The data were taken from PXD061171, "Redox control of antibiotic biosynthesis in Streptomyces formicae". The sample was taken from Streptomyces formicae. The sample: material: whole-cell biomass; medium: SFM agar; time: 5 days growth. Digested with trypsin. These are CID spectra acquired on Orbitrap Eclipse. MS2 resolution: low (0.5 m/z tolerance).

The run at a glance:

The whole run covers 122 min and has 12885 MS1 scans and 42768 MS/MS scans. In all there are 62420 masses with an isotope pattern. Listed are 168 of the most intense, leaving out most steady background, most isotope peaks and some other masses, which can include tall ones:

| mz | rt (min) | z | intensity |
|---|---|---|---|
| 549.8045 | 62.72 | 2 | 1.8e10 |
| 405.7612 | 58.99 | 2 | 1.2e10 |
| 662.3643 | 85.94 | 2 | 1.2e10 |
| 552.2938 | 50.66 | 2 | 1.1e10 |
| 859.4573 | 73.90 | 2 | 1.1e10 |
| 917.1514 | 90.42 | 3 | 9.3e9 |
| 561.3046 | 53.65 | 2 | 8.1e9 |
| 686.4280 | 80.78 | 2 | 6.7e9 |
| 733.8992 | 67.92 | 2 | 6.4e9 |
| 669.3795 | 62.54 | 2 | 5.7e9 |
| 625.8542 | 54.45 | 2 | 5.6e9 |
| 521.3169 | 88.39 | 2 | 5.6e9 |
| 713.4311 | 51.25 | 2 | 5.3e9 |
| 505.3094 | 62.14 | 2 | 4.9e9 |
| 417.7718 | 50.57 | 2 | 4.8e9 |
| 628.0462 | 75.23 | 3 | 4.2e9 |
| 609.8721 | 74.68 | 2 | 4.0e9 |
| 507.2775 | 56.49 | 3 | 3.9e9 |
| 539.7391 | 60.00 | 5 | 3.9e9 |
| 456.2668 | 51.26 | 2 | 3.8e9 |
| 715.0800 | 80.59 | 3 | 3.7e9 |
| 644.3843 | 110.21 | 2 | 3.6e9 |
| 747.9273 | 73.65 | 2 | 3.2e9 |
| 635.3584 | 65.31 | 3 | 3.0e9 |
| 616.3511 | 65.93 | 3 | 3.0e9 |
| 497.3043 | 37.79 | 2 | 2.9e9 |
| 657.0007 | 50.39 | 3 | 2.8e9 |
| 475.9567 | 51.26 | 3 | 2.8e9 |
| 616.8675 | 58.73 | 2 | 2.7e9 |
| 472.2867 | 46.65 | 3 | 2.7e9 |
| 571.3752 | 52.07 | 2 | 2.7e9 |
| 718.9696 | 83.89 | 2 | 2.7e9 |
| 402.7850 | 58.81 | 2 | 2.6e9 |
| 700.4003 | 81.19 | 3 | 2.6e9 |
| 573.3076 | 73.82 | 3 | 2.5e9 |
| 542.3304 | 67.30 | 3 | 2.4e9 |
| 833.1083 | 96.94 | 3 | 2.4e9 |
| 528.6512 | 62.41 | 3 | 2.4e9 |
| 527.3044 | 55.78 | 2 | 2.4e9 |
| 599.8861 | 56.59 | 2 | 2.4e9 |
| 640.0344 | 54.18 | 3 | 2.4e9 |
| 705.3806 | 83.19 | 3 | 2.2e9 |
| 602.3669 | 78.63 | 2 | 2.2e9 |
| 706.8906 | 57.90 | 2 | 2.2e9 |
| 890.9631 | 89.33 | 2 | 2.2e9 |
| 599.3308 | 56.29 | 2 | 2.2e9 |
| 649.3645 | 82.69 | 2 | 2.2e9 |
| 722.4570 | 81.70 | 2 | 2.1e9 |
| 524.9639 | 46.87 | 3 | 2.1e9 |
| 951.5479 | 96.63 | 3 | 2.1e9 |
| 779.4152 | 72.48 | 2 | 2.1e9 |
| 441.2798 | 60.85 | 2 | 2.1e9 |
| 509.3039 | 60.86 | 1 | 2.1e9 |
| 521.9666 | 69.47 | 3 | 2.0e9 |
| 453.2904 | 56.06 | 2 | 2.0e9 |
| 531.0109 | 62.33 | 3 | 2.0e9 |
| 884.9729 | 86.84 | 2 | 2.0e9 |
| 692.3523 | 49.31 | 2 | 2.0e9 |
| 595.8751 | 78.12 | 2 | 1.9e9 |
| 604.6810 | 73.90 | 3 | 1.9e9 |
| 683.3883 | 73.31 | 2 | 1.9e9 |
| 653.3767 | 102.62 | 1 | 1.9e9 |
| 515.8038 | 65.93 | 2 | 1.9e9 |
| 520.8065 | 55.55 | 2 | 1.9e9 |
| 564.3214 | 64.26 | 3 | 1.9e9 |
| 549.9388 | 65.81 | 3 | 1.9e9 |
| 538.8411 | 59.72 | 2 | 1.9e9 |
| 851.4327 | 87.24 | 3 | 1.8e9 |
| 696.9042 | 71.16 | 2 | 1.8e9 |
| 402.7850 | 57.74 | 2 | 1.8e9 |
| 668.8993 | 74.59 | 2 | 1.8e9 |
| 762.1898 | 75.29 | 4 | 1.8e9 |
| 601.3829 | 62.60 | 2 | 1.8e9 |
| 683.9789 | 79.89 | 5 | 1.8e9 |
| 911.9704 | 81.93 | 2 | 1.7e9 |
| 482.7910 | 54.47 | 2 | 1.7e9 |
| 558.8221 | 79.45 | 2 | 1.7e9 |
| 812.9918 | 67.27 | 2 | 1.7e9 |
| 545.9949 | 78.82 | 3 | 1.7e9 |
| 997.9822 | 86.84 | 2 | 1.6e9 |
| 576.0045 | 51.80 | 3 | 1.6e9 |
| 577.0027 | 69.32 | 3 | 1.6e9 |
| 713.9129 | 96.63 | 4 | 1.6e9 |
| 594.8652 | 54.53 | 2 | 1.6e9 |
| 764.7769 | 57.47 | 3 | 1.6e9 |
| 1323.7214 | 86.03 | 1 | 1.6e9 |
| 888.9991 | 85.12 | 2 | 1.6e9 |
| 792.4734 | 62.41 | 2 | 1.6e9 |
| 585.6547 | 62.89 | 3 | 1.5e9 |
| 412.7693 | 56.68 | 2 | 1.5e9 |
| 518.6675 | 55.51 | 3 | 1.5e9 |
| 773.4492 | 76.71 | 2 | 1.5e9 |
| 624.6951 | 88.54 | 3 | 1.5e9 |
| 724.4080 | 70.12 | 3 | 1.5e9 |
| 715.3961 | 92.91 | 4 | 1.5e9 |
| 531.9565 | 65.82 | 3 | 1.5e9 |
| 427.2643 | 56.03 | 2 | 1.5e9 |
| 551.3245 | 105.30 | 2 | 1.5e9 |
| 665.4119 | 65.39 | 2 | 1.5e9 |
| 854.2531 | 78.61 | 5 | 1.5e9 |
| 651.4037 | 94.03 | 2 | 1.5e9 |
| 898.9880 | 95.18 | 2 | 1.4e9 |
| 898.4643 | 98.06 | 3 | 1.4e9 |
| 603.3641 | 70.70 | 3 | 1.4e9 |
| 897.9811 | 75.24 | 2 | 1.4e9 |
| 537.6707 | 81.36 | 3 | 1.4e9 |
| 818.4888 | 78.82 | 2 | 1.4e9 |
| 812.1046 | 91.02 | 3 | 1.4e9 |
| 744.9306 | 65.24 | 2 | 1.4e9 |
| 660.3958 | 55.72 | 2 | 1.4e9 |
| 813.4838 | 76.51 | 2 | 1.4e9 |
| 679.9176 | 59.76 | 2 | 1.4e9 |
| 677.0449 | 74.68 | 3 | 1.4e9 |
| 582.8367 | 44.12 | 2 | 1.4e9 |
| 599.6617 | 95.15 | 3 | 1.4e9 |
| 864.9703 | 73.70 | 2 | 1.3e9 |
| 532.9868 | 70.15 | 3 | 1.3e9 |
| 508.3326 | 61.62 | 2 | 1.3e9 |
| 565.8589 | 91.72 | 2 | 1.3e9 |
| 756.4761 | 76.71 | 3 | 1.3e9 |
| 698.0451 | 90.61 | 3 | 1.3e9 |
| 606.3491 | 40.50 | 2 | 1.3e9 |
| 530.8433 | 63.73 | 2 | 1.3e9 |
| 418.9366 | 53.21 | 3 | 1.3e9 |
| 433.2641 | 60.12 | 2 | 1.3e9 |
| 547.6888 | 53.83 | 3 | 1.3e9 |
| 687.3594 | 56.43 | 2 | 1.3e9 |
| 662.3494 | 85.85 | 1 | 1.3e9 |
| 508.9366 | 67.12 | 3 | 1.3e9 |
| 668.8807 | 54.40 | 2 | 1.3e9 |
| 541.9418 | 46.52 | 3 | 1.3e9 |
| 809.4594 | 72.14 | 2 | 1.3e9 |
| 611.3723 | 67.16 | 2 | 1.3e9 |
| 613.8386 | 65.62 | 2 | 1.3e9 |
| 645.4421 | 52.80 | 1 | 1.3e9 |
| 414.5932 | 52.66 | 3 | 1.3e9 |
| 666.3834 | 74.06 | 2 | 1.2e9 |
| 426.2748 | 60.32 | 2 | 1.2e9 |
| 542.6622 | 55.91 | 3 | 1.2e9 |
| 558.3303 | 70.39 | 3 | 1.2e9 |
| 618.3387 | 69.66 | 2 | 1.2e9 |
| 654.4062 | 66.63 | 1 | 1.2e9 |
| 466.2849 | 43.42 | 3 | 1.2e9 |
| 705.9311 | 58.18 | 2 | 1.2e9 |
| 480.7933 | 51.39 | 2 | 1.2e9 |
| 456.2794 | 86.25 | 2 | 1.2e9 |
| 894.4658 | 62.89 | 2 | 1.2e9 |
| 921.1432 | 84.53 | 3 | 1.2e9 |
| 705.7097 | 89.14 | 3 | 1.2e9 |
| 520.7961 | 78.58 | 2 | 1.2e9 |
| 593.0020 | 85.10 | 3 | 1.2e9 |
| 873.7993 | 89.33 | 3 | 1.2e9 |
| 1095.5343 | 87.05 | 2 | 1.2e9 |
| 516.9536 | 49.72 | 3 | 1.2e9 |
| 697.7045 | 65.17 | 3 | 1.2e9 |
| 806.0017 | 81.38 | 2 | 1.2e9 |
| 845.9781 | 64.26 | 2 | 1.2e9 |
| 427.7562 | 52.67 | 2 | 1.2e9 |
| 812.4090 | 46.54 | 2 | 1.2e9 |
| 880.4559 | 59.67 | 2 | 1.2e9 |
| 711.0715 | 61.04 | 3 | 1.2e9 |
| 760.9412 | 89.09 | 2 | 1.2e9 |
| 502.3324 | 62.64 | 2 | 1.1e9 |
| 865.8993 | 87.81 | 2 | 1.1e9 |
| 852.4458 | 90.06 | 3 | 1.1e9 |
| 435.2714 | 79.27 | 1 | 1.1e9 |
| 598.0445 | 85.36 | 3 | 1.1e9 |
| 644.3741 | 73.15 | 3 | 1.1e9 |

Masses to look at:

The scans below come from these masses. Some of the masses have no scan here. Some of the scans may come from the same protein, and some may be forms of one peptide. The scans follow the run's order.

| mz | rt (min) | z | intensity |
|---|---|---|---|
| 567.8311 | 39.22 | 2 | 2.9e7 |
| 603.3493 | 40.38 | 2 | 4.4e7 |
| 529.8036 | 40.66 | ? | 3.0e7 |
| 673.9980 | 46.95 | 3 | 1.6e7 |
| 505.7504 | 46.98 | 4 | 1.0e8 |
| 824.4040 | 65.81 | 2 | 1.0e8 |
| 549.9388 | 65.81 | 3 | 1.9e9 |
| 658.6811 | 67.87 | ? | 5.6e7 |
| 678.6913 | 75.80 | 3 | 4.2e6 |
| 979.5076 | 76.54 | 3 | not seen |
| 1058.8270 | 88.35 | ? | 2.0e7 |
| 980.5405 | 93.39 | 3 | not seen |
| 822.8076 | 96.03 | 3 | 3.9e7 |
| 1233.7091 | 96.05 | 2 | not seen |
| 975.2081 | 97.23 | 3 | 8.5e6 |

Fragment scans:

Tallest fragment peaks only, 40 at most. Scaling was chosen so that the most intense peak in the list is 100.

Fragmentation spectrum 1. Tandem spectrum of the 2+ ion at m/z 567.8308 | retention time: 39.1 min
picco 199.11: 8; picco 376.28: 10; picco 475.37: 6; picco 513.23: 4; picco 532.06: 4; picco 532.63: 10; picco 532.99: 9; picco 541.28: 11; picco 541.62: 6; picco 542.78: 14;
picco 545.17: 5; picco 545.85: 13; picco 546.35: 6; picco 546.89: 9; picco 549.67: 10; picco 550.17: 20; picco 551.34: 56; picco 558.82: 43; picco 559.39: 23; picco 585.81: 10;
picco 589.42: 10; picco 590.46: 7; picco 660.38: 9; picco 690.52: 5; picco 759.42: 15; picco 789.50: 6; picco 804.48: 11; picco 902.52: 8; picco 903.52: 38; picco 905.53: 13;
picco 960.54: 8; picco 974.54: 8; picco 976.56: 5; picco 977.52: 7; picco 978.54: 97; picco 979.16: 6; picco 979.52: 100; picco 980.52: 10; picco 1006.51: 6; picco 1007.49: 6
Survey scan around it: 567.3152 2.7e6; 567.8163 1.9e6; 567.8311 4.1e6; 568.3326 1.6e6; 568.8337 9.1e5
Ions assigned: 376.28 [b1+], 475.37 [b2+], 546.35 [y6+], 558.82 [parent-H2O++], 589.42 [b3+], 660.38 [y7+], 690.52 [b4+], 759.42 [y8+], 804.48 [b6+], 903.52 [b7+], 960.54 [b8+]
Putative peptide: (tmtpro)-AVNTGGVGR
Estimated probability: 99%
Runners-up: none in contention
Source protein: Formaldehyde dehydrogenase MscR, NAD/mycothiol-dependent / S-nitrosomycothiol reductase MscR (KY5_1139, A0A291Q3T2)

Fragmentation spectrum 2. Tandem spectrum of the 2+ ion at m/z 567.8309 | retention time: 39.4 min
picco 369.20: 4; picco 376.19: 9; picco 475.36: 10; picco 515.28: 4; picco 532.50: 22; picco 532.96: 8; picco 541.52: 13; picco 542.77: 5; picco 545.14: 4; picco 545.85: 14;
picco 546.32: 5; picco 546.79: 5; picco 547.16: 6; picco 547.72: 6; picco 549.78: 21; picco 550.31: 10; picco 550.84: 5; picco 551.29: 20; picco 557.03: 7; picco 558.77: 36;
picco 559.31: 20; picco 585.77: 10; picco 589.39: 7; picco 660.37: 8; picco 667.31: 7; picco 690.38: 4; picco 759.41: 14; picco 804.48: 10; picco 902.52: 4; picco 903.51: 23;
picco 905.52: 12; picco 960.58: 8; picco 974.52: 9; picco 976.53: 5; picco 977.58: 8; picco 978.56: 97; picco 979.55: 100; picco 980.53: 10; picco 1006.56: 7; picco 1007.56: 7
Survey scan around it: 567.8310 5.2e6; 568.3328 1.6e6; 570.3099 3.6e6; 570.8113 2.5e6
The same precursor as scan 1 and at about the same time. The peaks in common include scan 1's b3+, b4+, b6+, b7+, b8+, y6+, y7+ and y8+.
Ions assigned: 376.19 [b1+], 475.36 [b2+], 546.32 [y6+], 558.77 [parent-H2O++], 589.39 [b3+], 660.37 [y7+], 690.38 [b4+], 759.41 [y8+], 804.48 [b6+], 903.51 [b7+], 960.58 [b8+]
Putative peptide: (tmtpro)-AVNTGGVGR
Estimated probability: 99%
Runners-up: none in contention
Source protein: Formaldehyde dehydrogenase MscR, NAD/mycothiol-dependent / S-nitrosomycothiol reductase MscR (KY5_1139, A0A291Q3T2)

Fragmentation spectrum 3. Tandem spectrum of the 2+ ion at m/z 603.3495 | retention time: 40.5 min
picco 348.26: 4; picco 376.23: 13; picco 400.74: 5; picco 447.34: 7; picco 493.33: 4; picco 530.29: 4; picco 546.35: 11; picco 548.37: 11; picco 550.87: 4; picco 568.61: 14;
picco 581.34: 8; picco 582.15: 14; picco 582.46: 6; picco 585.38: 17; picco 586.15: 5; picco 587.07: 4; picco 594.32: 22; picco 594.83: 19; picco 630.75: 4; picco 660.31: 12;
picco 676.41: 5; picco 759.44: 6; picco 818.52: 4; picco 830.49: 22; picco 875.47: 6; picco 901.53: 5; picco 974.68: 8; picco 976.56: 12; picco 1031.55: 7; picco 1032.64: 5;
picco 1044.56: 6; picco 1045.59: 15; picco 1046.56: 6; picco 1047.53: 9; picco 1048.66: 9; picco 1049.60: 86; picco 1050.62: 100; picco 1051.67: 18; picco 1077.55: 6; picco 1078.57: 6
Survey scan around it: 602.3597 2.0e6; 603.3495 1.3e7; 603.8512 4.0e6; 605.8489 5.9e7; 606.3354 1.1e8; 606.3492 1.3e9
Compared with scan 2, the neutral mass is about 71.04 Da heavier. Shared peaks include that scan's b1+ and y8+. Moved by the same mass: that scan's b6+ to 875.47 (b7+ here), b7+ to 974.68 (b8+ here), b8+ to 1031.55 (b9+ here).
Ions assigned: 348.26 [a1+], 376.23 [b1+], 447.34 [b2+], 546.35 [b3+ or y6+], 594.32 [parent-H2O++], 660.31 [y7+ or b4+], 759.44 [y8+], 818.52 [b6+], 830.49 [y9+], 875.47 [b7+], 974.68 [b8+], 1031.55 [b9+], 1032.64 [b9+ 13C]
Putative peptide: (tmtpro)-AAVNTGGVGR
Estimated probability: 99%
Runners-up: none in contention
Source protein: Formaldehyde dehydrogenase MscR, NAD/mycothiol-dependent / S-nitrosomycothiol reductase MscR (KY5_1139, A0A291Q3T2)

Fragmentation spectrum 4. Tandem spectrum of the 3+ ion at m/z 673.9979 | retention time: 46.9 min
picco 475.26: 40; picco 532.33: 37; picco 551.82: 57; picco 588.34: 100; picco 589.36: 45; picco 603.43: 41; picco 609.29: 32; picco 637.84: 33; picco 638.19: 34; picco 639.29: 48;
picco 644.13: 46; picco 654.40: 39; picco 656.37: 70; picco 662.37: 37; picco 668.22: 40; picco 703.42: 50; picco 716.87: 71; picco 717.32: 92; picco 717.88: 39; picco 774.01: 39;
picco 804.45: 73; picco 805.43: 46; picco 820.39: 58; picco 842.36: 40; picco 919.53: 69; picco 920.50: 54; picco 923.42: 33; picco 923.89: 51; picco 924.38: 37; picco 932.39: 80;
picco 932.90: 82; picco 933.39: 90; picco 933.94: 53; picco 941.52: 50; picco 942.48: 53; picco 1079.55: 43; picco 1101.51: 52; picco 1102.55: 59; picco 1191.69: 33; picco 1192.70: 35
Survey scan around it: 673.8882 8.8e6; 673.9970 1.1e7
Ions assigned: 475.26 [y3+], 532.33 [b2+], 588.34 [y4+], 589.36 [y4+ 13C], 603.43 [b3+], 609.29 [b8++], 668.22 [parent-H2O+++], 703.42 [y5+], 717.32 [b10++], 804.45 [y6+], 805.43 [y6+ 13C], 820.39 [b5+], 919.53 [b6+], 923.42 [b13++], 941.52 [y7+], 1079.55 [b7+], 1101.51 [y8+]
Putative peptide: (tmtpro)-VQAC(cam)GVC(cam)HTDLHYR
Estimated probability: 99%
Runners-up: none in contention
Source protein: Formaldehyde dehydrogenase MscR, NAD/mycothiol-dependent / S-nitrosomycothiol reductase MscR (KY5_1139, A0A291Q3T2)

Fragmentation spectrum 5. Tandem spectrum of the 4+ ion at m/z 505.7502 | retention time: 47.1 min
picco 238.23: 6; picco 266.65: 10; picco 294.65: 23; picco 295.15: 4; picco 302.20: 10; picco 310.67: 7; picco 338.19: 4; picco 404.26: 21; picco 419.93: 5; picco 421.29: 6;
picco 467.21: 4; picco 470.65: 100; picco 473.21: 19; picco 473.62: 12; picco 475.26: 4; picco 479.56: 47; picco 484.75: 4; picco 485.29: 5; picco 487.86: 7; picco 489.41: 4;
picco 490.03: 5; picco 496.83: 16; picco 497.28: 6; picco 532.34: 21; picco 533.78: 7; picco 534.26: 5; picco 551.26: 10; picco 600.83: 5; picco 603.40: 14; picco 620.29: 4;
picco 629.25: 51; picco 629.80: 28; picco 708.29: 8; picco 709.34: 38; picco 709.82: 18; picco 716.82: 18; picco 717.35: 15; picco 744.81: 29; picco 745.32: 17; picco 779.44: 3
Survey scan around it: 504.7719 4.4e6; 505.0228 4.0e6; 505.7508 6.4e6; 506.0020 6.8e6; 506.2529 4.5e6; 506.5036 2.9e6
Same neutral mass as scan 4, in a different charge state and at about the same time. Shared peaks include scan 4's b2+, b3+, b10++ and y3+.
Ions assigned: 238.23 [y3++], 294.65 [y4++], 302.20 [b3++], 338.19 [y2+], 404.26 [b1+], 473.21 [y11+++], 475.26 [y3+], 532.34 [b2+], 551.26 [y8++], 600.83 [y9++], 603.40 [b3+], 629.25 [y10++], 709.34 [y11++], 716.82 [b10++], 744.81 [y12++]
Putative peptide: (tmtpro)-VQAC(cam)GVC(cam)HTDLHYR
Estimated probability: 99%
Runners-up: none in contention
Source protein: Formaldehyde dehydrogenase MscR, NAD/mycothiol-dependent / S-nitrosomycothiol reductase MscR (KY5_1139, A0A291Q3T2)

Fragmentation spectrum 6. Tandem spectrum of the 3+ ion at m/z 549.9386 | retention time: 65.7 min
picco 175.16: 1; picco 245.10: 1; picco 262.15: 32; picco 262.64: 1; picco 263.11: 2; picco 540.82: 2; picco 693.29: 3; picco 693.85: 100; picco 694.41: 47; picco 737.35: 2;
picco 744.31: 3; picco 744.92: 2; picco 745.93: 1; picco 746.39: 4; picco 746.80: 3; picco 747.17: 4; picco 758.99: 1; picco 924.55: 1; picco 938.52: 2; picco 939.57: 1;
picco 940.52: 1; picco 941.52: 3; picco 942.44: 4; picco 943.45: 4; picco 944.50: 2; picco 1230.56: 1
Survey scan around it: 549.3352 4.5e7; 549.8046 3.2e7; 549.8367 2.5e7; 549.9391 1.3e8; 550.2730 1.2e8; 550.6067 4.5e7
Ions assigned: 175.16 [y1+], 262.15 [y2+], 693.85 [b8++]
Putative peptide: (tmtpro)-GRPWYC(cam)FDSR
Estimated probability: 90%
Runners-up: none in contention
Source protein: Formaldehyde dehydrogenase MscR, NAD/mycothiol-dependent / S-nitrosomycothiol reductase MscR (KY5_1139, A0A291Q3T2)

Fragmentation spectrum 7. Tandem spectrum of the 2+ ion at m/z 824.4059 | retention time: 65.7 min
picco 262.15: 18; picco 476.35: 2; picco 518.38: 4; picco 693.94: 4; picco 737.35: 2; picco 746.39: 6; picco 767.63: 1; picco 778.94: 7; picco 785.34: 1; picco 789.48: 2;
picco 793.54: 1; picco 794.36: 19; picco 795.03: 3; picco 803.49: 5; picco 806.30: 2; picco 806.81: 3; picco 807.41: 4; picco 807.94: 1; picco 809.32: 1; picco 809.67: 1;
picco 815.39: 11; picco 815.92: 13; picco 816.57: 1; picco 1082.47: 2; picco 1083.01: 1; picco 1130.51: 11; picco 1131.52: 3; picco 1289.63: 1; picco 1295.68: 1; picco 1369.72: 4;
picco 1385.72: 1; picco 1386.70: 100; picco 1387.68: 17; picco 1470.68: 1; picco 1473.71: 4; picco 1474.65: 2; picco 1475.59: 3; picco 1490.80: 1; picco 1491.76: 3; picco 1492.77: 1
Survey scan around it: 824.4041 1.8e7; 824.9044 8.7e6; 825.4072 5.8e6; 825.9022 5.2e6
Ions assigned: 262.15 [y2+], 518.38 [b2+], 693.94 [b8++], 815.39 [parent-H2O++], 1130.51 [y8+], 1131.52 [y8+ 13C], 1369.72 [b8-NH3+], 1386.70 [b8+], 1387.68 [b8+ 13C], 1473.71 [b9+], 1474.65 [b9+ 13C]
Putative peptide: (tmtpro)-GRPWYC(cam)FDSR
Estimated probability: 85%
Runners-up: none in contention
Source protein: Formaldehyde dehydrogenase MscR, NAD/mycothiol-dependent / S-nitrosomycothiol reductase MscR (KY5_1139, A0A291Q3T2)

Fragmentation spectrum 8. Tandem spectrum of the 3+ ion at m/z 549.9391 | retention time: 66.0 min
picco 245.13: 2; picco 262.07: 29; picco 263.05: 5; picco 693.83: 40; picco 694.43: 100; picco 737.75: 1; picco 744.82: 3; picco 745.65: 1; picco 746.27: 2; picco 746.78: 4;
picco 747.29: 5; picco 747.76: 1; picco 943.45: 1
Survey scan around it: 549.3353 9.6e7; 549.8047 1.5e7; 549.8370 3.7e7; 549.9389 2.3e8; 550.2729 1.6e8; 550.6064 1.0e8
Ions assigned: 262.07 [y2+], 693.83 [b8++]
Putative peptide: (tmtpro)-GRPWYC(cam)FDSR
Estimated probability: 90%
Runners-up: none in contention
Source protein: Formaldehyde dehydrogenase MscR, NAD/mycothiol-dependent / S-nitrosomycothiol reductase MscR (KY5_1139, A0A291Q3T2)

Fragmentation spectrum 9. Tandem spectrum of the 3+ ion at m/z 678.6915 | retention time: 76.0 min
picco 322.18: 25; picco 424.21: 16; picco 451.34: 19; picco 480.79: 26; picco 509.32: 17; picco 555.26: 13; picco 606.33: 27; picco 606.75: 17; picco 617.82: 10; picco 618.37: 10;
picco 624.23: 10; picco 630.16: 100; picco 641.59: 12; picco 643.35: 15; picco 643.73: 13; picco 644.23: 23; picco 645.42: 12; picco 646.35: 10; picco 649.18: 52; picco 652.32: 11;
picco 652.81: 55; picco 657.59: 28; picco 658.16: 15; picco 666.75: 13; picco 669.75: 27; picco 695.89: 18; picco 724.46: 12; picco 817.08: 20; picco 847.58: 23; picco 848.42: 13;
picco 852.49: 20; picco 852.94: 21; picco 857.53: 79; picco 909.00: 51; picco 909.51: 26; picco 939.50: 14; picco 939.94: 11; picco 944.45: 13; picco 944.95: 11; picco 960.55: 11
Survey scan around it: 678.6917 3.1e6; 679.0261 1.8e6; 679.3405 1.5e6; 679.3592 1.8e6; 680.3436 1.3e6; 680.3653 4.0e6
Ions assigned: 617.82 [b10++], 644.23 [y8+], 645.42 [y8+ 13C], 695.89 [b12++], 724.46 [b13++], 817.08 [b15++], 847.58 [b6+], 848.42 [b6+ 13C], 852.49 [b16++], 857.53 [y11+], 909.00 [b17++], 944.45 [b18++], 960.55 [b7+]
Putative peptide: (tmtpro)-GDTVAVIGC(cam)GGVGNAAIAGA
Estimated probability: 60%
Runners-up: none in contention
Source protein: Formaldehyde dehydrogenase MscR, NAD/mycothiol-dependent / S-nitrosomycothiol reductase MscR (KY5_1139, A0A291Q3T2), if the peptide is right

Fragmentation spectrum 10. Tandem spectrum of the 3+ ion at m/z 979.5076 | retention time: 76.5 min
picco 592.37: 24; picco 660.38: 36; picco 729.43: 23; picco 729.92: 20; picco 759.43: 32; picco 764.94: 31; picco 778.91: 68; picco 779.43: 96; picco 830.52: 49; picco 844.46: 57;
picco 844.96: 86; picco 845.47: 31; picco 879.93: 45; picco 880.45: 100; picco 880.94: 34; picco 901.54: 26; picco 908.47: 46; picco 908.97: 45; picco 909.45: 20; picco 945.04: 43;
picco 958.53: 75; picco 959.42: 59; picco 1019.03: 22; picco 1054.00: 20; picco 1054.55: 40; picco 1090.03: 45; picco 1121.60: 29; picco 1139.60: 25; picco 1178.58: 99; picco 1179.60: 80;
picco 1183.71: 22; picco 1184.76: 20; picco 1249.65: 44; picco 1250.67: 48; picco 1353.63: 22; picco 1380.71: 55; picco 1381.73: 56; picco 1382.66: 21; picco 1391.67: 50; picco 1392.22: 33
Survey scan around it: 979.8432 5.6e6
Ions assigned: 592.37 [b9++], 660.38 [y7+], 729.43 [b12++], 759.43 [y8+], 778.91 [b13++], 830.52 [y9+], 844.46 [b14++], 880.45 [b15++], 901.54 [y10+], 908.47 [b16++], 958.53 [y11+], 1054.00 [b19++], 1090.03 [y24++], 1121.60 [y12+], 1178.58 [y13+], 1179.60 [y13+ 13C], 1183.71 [b9+], 1184.76 [b9+ 13C], 1249.65 [y14+], 1353.63 [b26++], 1380.71 [y15+], 1381.73 [b27++]
Putative peptide: (tmtpro)-ARPEAAGLIGC(cam)GVMAGYGAAVNTGGVGR
Estimated probability: 99%
Runners-up: none in contention
Source protein: Formaldehyde dehydrogenase MscR, NAD/mycothiol-dependent / S-nitrosomycothiol reductase MscR (KY5_1139, A0A291Q3T2)

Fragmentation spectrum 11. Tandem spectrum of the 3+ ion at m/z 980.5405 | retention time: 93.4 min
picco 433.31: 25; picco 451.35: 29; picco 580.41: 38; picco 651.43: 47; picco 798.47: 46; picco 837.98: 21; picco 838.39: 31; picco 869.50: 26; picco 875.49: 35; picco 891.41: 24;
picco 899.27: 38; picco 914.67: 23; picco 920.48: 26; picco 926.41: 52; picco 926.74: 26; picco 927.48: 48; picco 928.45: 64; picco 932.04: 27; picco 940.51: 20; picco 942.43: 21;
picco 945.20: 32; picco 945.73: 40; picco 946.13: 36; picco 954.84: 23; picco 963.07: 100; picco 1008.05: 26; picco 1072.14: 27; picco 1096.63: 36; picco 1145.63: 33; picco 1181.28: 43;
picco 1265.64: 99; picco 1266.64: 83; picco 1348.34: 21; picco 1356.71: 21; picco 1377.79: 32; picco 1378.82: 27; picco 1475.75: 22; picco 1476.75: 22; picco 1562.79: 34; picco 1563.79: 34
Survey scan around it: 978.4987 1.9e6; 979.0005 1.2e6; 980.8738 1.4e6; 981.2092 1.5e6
Ions assigned: 433.31 [b1+], 451.35 [y1+], 580.41 [y2+], 651.43 [y3+], 798.47 [y4+], 838.39 [y14++], 869.50 [y5+], 891.41 [b5+], 926.41 [y6+], 1008.05 [b17++], 1096.63 [y8+], 1265.64 [b9+], 1266.64 [b9+ 13C], 1377.79 [y11+], 1378.82 [y11+ 13C], 1475.75 [b11+], 1476.75 [b11+ 13C], 1562.79 [b12+], 1563.79 [b12+ 13C]
Putative peptide: (tmtpro)-QPM(ox)TLTDGTPLSPALGIGAFAEK(tmtpro)
Estimated probability: 99%
Runners-up: none in contention
Source protein: Formaldehyde dehydrogenase MscR, NAD/mycothiol-dependent / S-nitrosomycothiol reductase MscR (KY5_1139, A0A291Q3T2)

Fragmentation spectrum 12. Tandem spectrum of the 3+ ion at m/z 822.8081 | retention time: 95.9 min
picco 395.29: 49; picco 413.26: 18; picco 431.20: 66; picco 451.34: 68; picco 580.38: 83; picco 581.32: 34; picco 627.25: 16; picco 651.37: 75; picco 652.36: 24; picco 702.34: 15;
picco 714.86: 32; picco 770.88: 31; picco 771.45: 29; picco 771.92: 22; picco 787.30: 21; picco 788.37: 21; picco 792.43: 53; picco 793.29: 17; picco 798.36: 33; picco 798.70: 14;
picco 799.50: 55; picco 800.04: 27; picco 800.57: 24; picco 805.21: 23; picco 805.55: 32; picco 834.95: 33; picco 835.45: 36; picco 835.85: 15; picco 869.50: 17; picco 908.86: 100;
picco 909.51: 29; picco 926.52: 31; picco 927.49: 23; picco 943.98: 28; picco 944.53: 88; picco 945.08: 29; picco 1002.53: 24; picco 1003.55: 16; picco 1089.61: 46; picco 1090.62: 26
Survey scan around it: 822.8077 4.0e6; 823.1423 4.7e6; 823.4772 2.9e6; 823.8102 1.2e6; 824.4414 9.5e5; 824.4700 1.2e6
Compared with scan 11, the neutral mass is about 473.20 Da lighter. Shared peaks include scan 11's y1+, y2+, y3+, y4+, y5+ and y6+. Moved by the same mass: scan 11's b9+ to 792.43 (b5+ here), b11+ to 1002.53 (b7+ here), b12+ to 1089.61 (b8+ here).
Ions assigned: 451.34 [y1+], 580.38 [y2+], 581.32 [y2+ 13C], 651.37 [y3+], 652.36 [y3+ 13C], 714.86 [b12++], 770.88 [b13++], 792.43 [b5+], 793.29 [b5+ 13C], 798.36 [y4+], 799.50 [b14++], 835.45 [b15++], 869.50 [y5+], 908.86 [b16++], 909.51 [y6-NH3+], 926.52 [y6+], 927.49 [y6+ 13C], 943.98 [b17++], 1002.53 [b7+], 1003.55 [b7+ 13C], 1089.61 [b8+], 1090.62 [b8+ 13C]
Putative peptide: (tmtpro)-LTDGTPLSPALGIGAFAEK(tmtpro)
Estimated probability: 99%
Runners-up: none in contention
Source protein: Formaldehyde dehydrogenase MscR, NAD/mycothiol-dependent / S-nitrosomycothiol reductase MscR (KY5_1139, A0A291Q3T2)

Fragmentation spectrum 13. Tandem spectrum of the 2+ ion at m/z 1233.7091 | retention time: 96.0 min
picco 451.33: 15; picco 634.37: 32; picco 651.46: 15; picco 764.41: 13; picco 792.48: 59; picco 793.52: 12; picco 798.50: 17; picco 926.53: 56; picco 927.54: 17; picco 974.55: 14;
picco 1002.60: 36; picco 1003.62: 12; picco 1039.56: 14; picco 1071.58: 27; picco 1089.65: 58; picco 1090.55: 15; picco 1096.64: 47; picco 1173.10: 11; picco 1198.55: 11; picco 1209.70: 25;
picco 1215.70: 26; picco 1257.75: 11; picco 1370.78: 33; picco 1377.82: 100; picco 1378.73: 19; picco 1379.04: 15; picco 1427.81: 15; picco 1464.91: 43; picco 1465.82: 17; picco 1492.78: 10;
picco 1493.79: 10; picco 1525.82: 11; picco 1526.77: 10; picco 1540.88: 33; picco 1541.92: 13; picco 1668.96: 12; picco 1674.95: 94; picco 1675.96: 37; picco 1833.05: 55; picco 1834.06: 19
The same neutral mass as scan 12, in a different charge state and at about the same time. The peaks in common include that scan's b5+, b7+, b8+, y1+, y3+, y4+ and y6+.
Ions assigned: 451.33 [y1+], 634.37 [b3+], 651.46 [y3+], 764.41 [a5+], 792.48 [b5+], 793.52 [b5+ 13C], 798.50 [y4+], 926.53 [y6+], 927.54 [y6+ 13C], 974.55 [a7+ or y17++], 1002.60 [b7+], 1003.62 [b7+ 13C], 1039.56 [y7+], 1071.58 [b8-H2O+], 1089.65 [b8+], 1090.55 [b8+ 13C], 1096.64 [y8+], 1209.70 [y9+], 1257.75 [b10+], 1370.78 [b11+], 1377.82 [y11+], 1378.73 [y11+ 13C], 1427.81 [b12+], 1464.91 [y12+], 1465.82 [y12+ 13C], 1540.88 [b13+], 1541.92 [b13+ 13C], 1668.96 [b15+], 1674.95 [y14+], 1675.96 [y14+ 13C], 1833.05 [y16+], 1834.06 [y16+ 13C]
Putative peptide: (tmtpro)-LTDGTPLSPALGIGAFAEK(tmtpro)
Estimated probability: 99%
Runners-up: none in contention
Source protein: Formaldehyde dehydrogenase MscR, NAD/mycothiol-dependent / S-nitrosomycothiol reductase MscR (KY5_1139, A0A291Q3T2)

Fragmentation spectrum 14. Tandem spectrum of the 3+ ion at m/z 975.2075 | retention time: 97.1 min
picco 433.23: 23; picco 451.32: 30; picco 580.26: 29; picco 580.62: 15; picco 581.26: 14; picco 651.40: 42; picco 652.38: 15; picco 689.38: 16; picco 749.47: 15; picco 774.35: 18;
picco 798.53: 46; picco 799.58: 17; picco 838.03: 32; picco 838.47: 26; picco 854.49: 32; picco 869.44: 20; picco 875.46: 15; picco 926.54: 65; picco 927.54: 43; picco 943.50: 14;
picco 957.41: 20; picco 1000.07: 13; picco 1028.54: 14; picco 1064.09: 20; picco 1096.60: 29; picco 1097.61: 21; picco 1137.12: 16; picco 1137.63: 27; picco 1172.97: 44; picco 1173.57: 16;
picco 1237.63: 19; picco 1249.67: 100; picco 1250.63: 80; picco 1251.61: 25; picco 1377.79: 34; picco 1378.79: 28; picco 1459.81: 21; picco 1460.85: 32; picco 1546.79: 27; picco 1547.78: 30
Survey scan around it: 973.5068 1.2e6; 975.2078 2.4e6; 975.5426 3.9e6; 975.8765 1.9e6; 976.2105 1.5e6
Relative to scan 11, the neutral mass is about 16.00 Da lighter. The peaks in common include that scan's y2+, y3+, y4+, y5+, y6+, y8+, y11+ and y14++. Moved by the same mass: scan 11's b5+ to 875.46, b9+ to 1249.67, b11+ to 1459.81, b12+ to 1546.79.
Ions assigned: 433.23 [b1+], 451.32 [y1+], 580.26 [y2+], 651.40 [y3+], 652.38 [y3+ 13C], 689.38 [y11++], 774.35 [b12++], 798.53 [y4+], 799.58 [y4+ 13C], 838.03 [y14++], 869.44 [y5+], 875.46 [b5+], 926.54 [y6+], 927.54 [y6+ 13C], 943.50 [b16++], 1028.54 [b18++], 1096.60 [y8+], 1097.61 [y8+ 13C], 1137.12 [b20++], 1172.97 [b21++], 1249.67 [b9+], 1250.63 [b9+ 13C], 1377.79 [y11+], 1378.79 [y11+ 13C], 1459.81 [b11+], 1546.79 [b12+], 1547.78 [b12+ 13C]
Putative peptide: (tmtpro)-QPMTLTDGTPLSPALGIGAFAEK(tmtpro)
Estimated probability: 99%
Runners-up: none in contention
Source protein: Formaldehyde dehydrogenase MscR, NAD/mycothiol-dependent / S-nitrosomycothiol reductase MscR (KY5_1139, A0A291Q3T2)

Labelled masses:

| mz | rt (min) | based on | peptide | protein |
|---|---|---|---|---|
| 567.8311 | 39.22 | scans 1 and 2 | (tmtpro)-AVNTGGVGR | Formaldehyde dehydrogenase MscR, NAD/mycothiol-dependent / S-nitrosomycothiol reductase MscR (A0A291Q3T2) |
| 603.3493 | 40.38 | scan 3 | (tmtpro)-AAVNTGGVGR | Formaldehyde dehydrogenase MscR, NAD/mycothiol-dependent / S-nitrosomycothiol reductase MscR (A0A291Q3T2) |
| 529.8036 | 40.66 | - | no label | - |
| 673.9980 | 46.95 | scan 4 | (tmtpro)-VQAC(cam)GVC(cam)HTDLHYR | Formaldehyde dehydrogenase MscR, NAD/mycothiol-dependent / S-nitrosomycothiol reductase MscR (A0A291Q3T2) |
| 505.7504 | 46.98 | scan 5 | (tmtpro)-VQAC(cam)GVC(cam)HTDLHYR | Formaldehyde dehydrogenase MscR, NAD/mycothiol-dependent / S-nitrosomycothiol reductase MscR (A0A291Q3T2) |
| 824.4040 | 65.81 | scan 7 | (tmtpro)-GRPWYC(cam)FDSR | Formaldehyde dehydrogenase MscR, NAD/mycothiol-dependent / S-nitrosomycothiol reductase MscR (A0A291Q3T2) |
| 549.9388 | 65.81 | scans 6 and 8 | (tmtpro)-GRPWYC(cam)FDSR | Formaldehyde dehydrogenase MscR, NAD/mycothiol-dependent / S-nitrosomycothiol reductase MscR (A0A291Q3T2) |
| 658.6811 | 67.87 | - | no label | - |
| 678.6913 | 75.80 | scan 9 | (tmtpro)-GDTVAVIGC(cam)GGVGNAAIAGA (uncertain) | Formaldehyde dehydrogenase MscR, NAD/mycothiol-dependent / S-nitrosomycothiol reductase MscR (A0A291Q3T2), if the peptide is right |
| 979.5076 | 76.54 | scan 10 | (tmtpro)-ARPEAAGLIGC(cam)GVMAGYGAAVNTGGVGR | Formaldehyde dehydrogenase MscR, NAD/mycothiol-dependent / S-nitrosomycothiol reductase MscR (A0A291Q3T2) |
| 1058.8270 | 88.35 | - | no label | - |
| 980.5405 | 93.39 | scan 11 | (tmtpro)-QPM(ox)TLTDGTPLSPALGIGAFAEK(tmtpro) | Formaldehyde dehydrogenase MscR, NAD/mycothiol-dependent / S-nitrosomycothiol reductase MscR (A0A291Q3T2) |
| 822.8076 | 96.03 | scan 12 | (tmtpro)-LTDGTPLSPALGIGAFAEK(tmtpro) | Formaldehyde dehydrogenase MscR, NAD/mycothiol-dependent / S-nitrosomycothiol reductase MscR (A0A291Q3T2) |
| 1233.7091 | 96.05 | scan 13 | (tmtpro)-LTDGTPLSPALGIGAFAEK(tmtpro) | Formaldehyde dehydrogenase MscR, NAD/mycothiol-dependent / S-nitrosomycothiol reductase MscR (A0A291Q3T2) |
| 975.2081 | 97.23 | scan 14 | (tmtpro)-QPMTLTDGTPLSPALGIGAFAEK(tmtpro) | Formaldehyde dehydrogenase MscR, NAD/mycothiol-dependent / S-nitrosomycothiol reductase MscR (A0A291Q3T2) |

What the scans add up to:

- Scans 1, 2, 3, 4, 5, 6, 7, 8, 10, 11, 12, 13 and 14: 7 peptides of Formaldehyde dehydrogenase MscR, NAD/mycothiol-dependent / S-nitrosomycothiol reductase MscR (KY5_1139, A0A291Q3T2). These scans cover residues 36-49, 102-111, 115-137 and 152-179 of its 361 residues. Scan 9 may belong here too.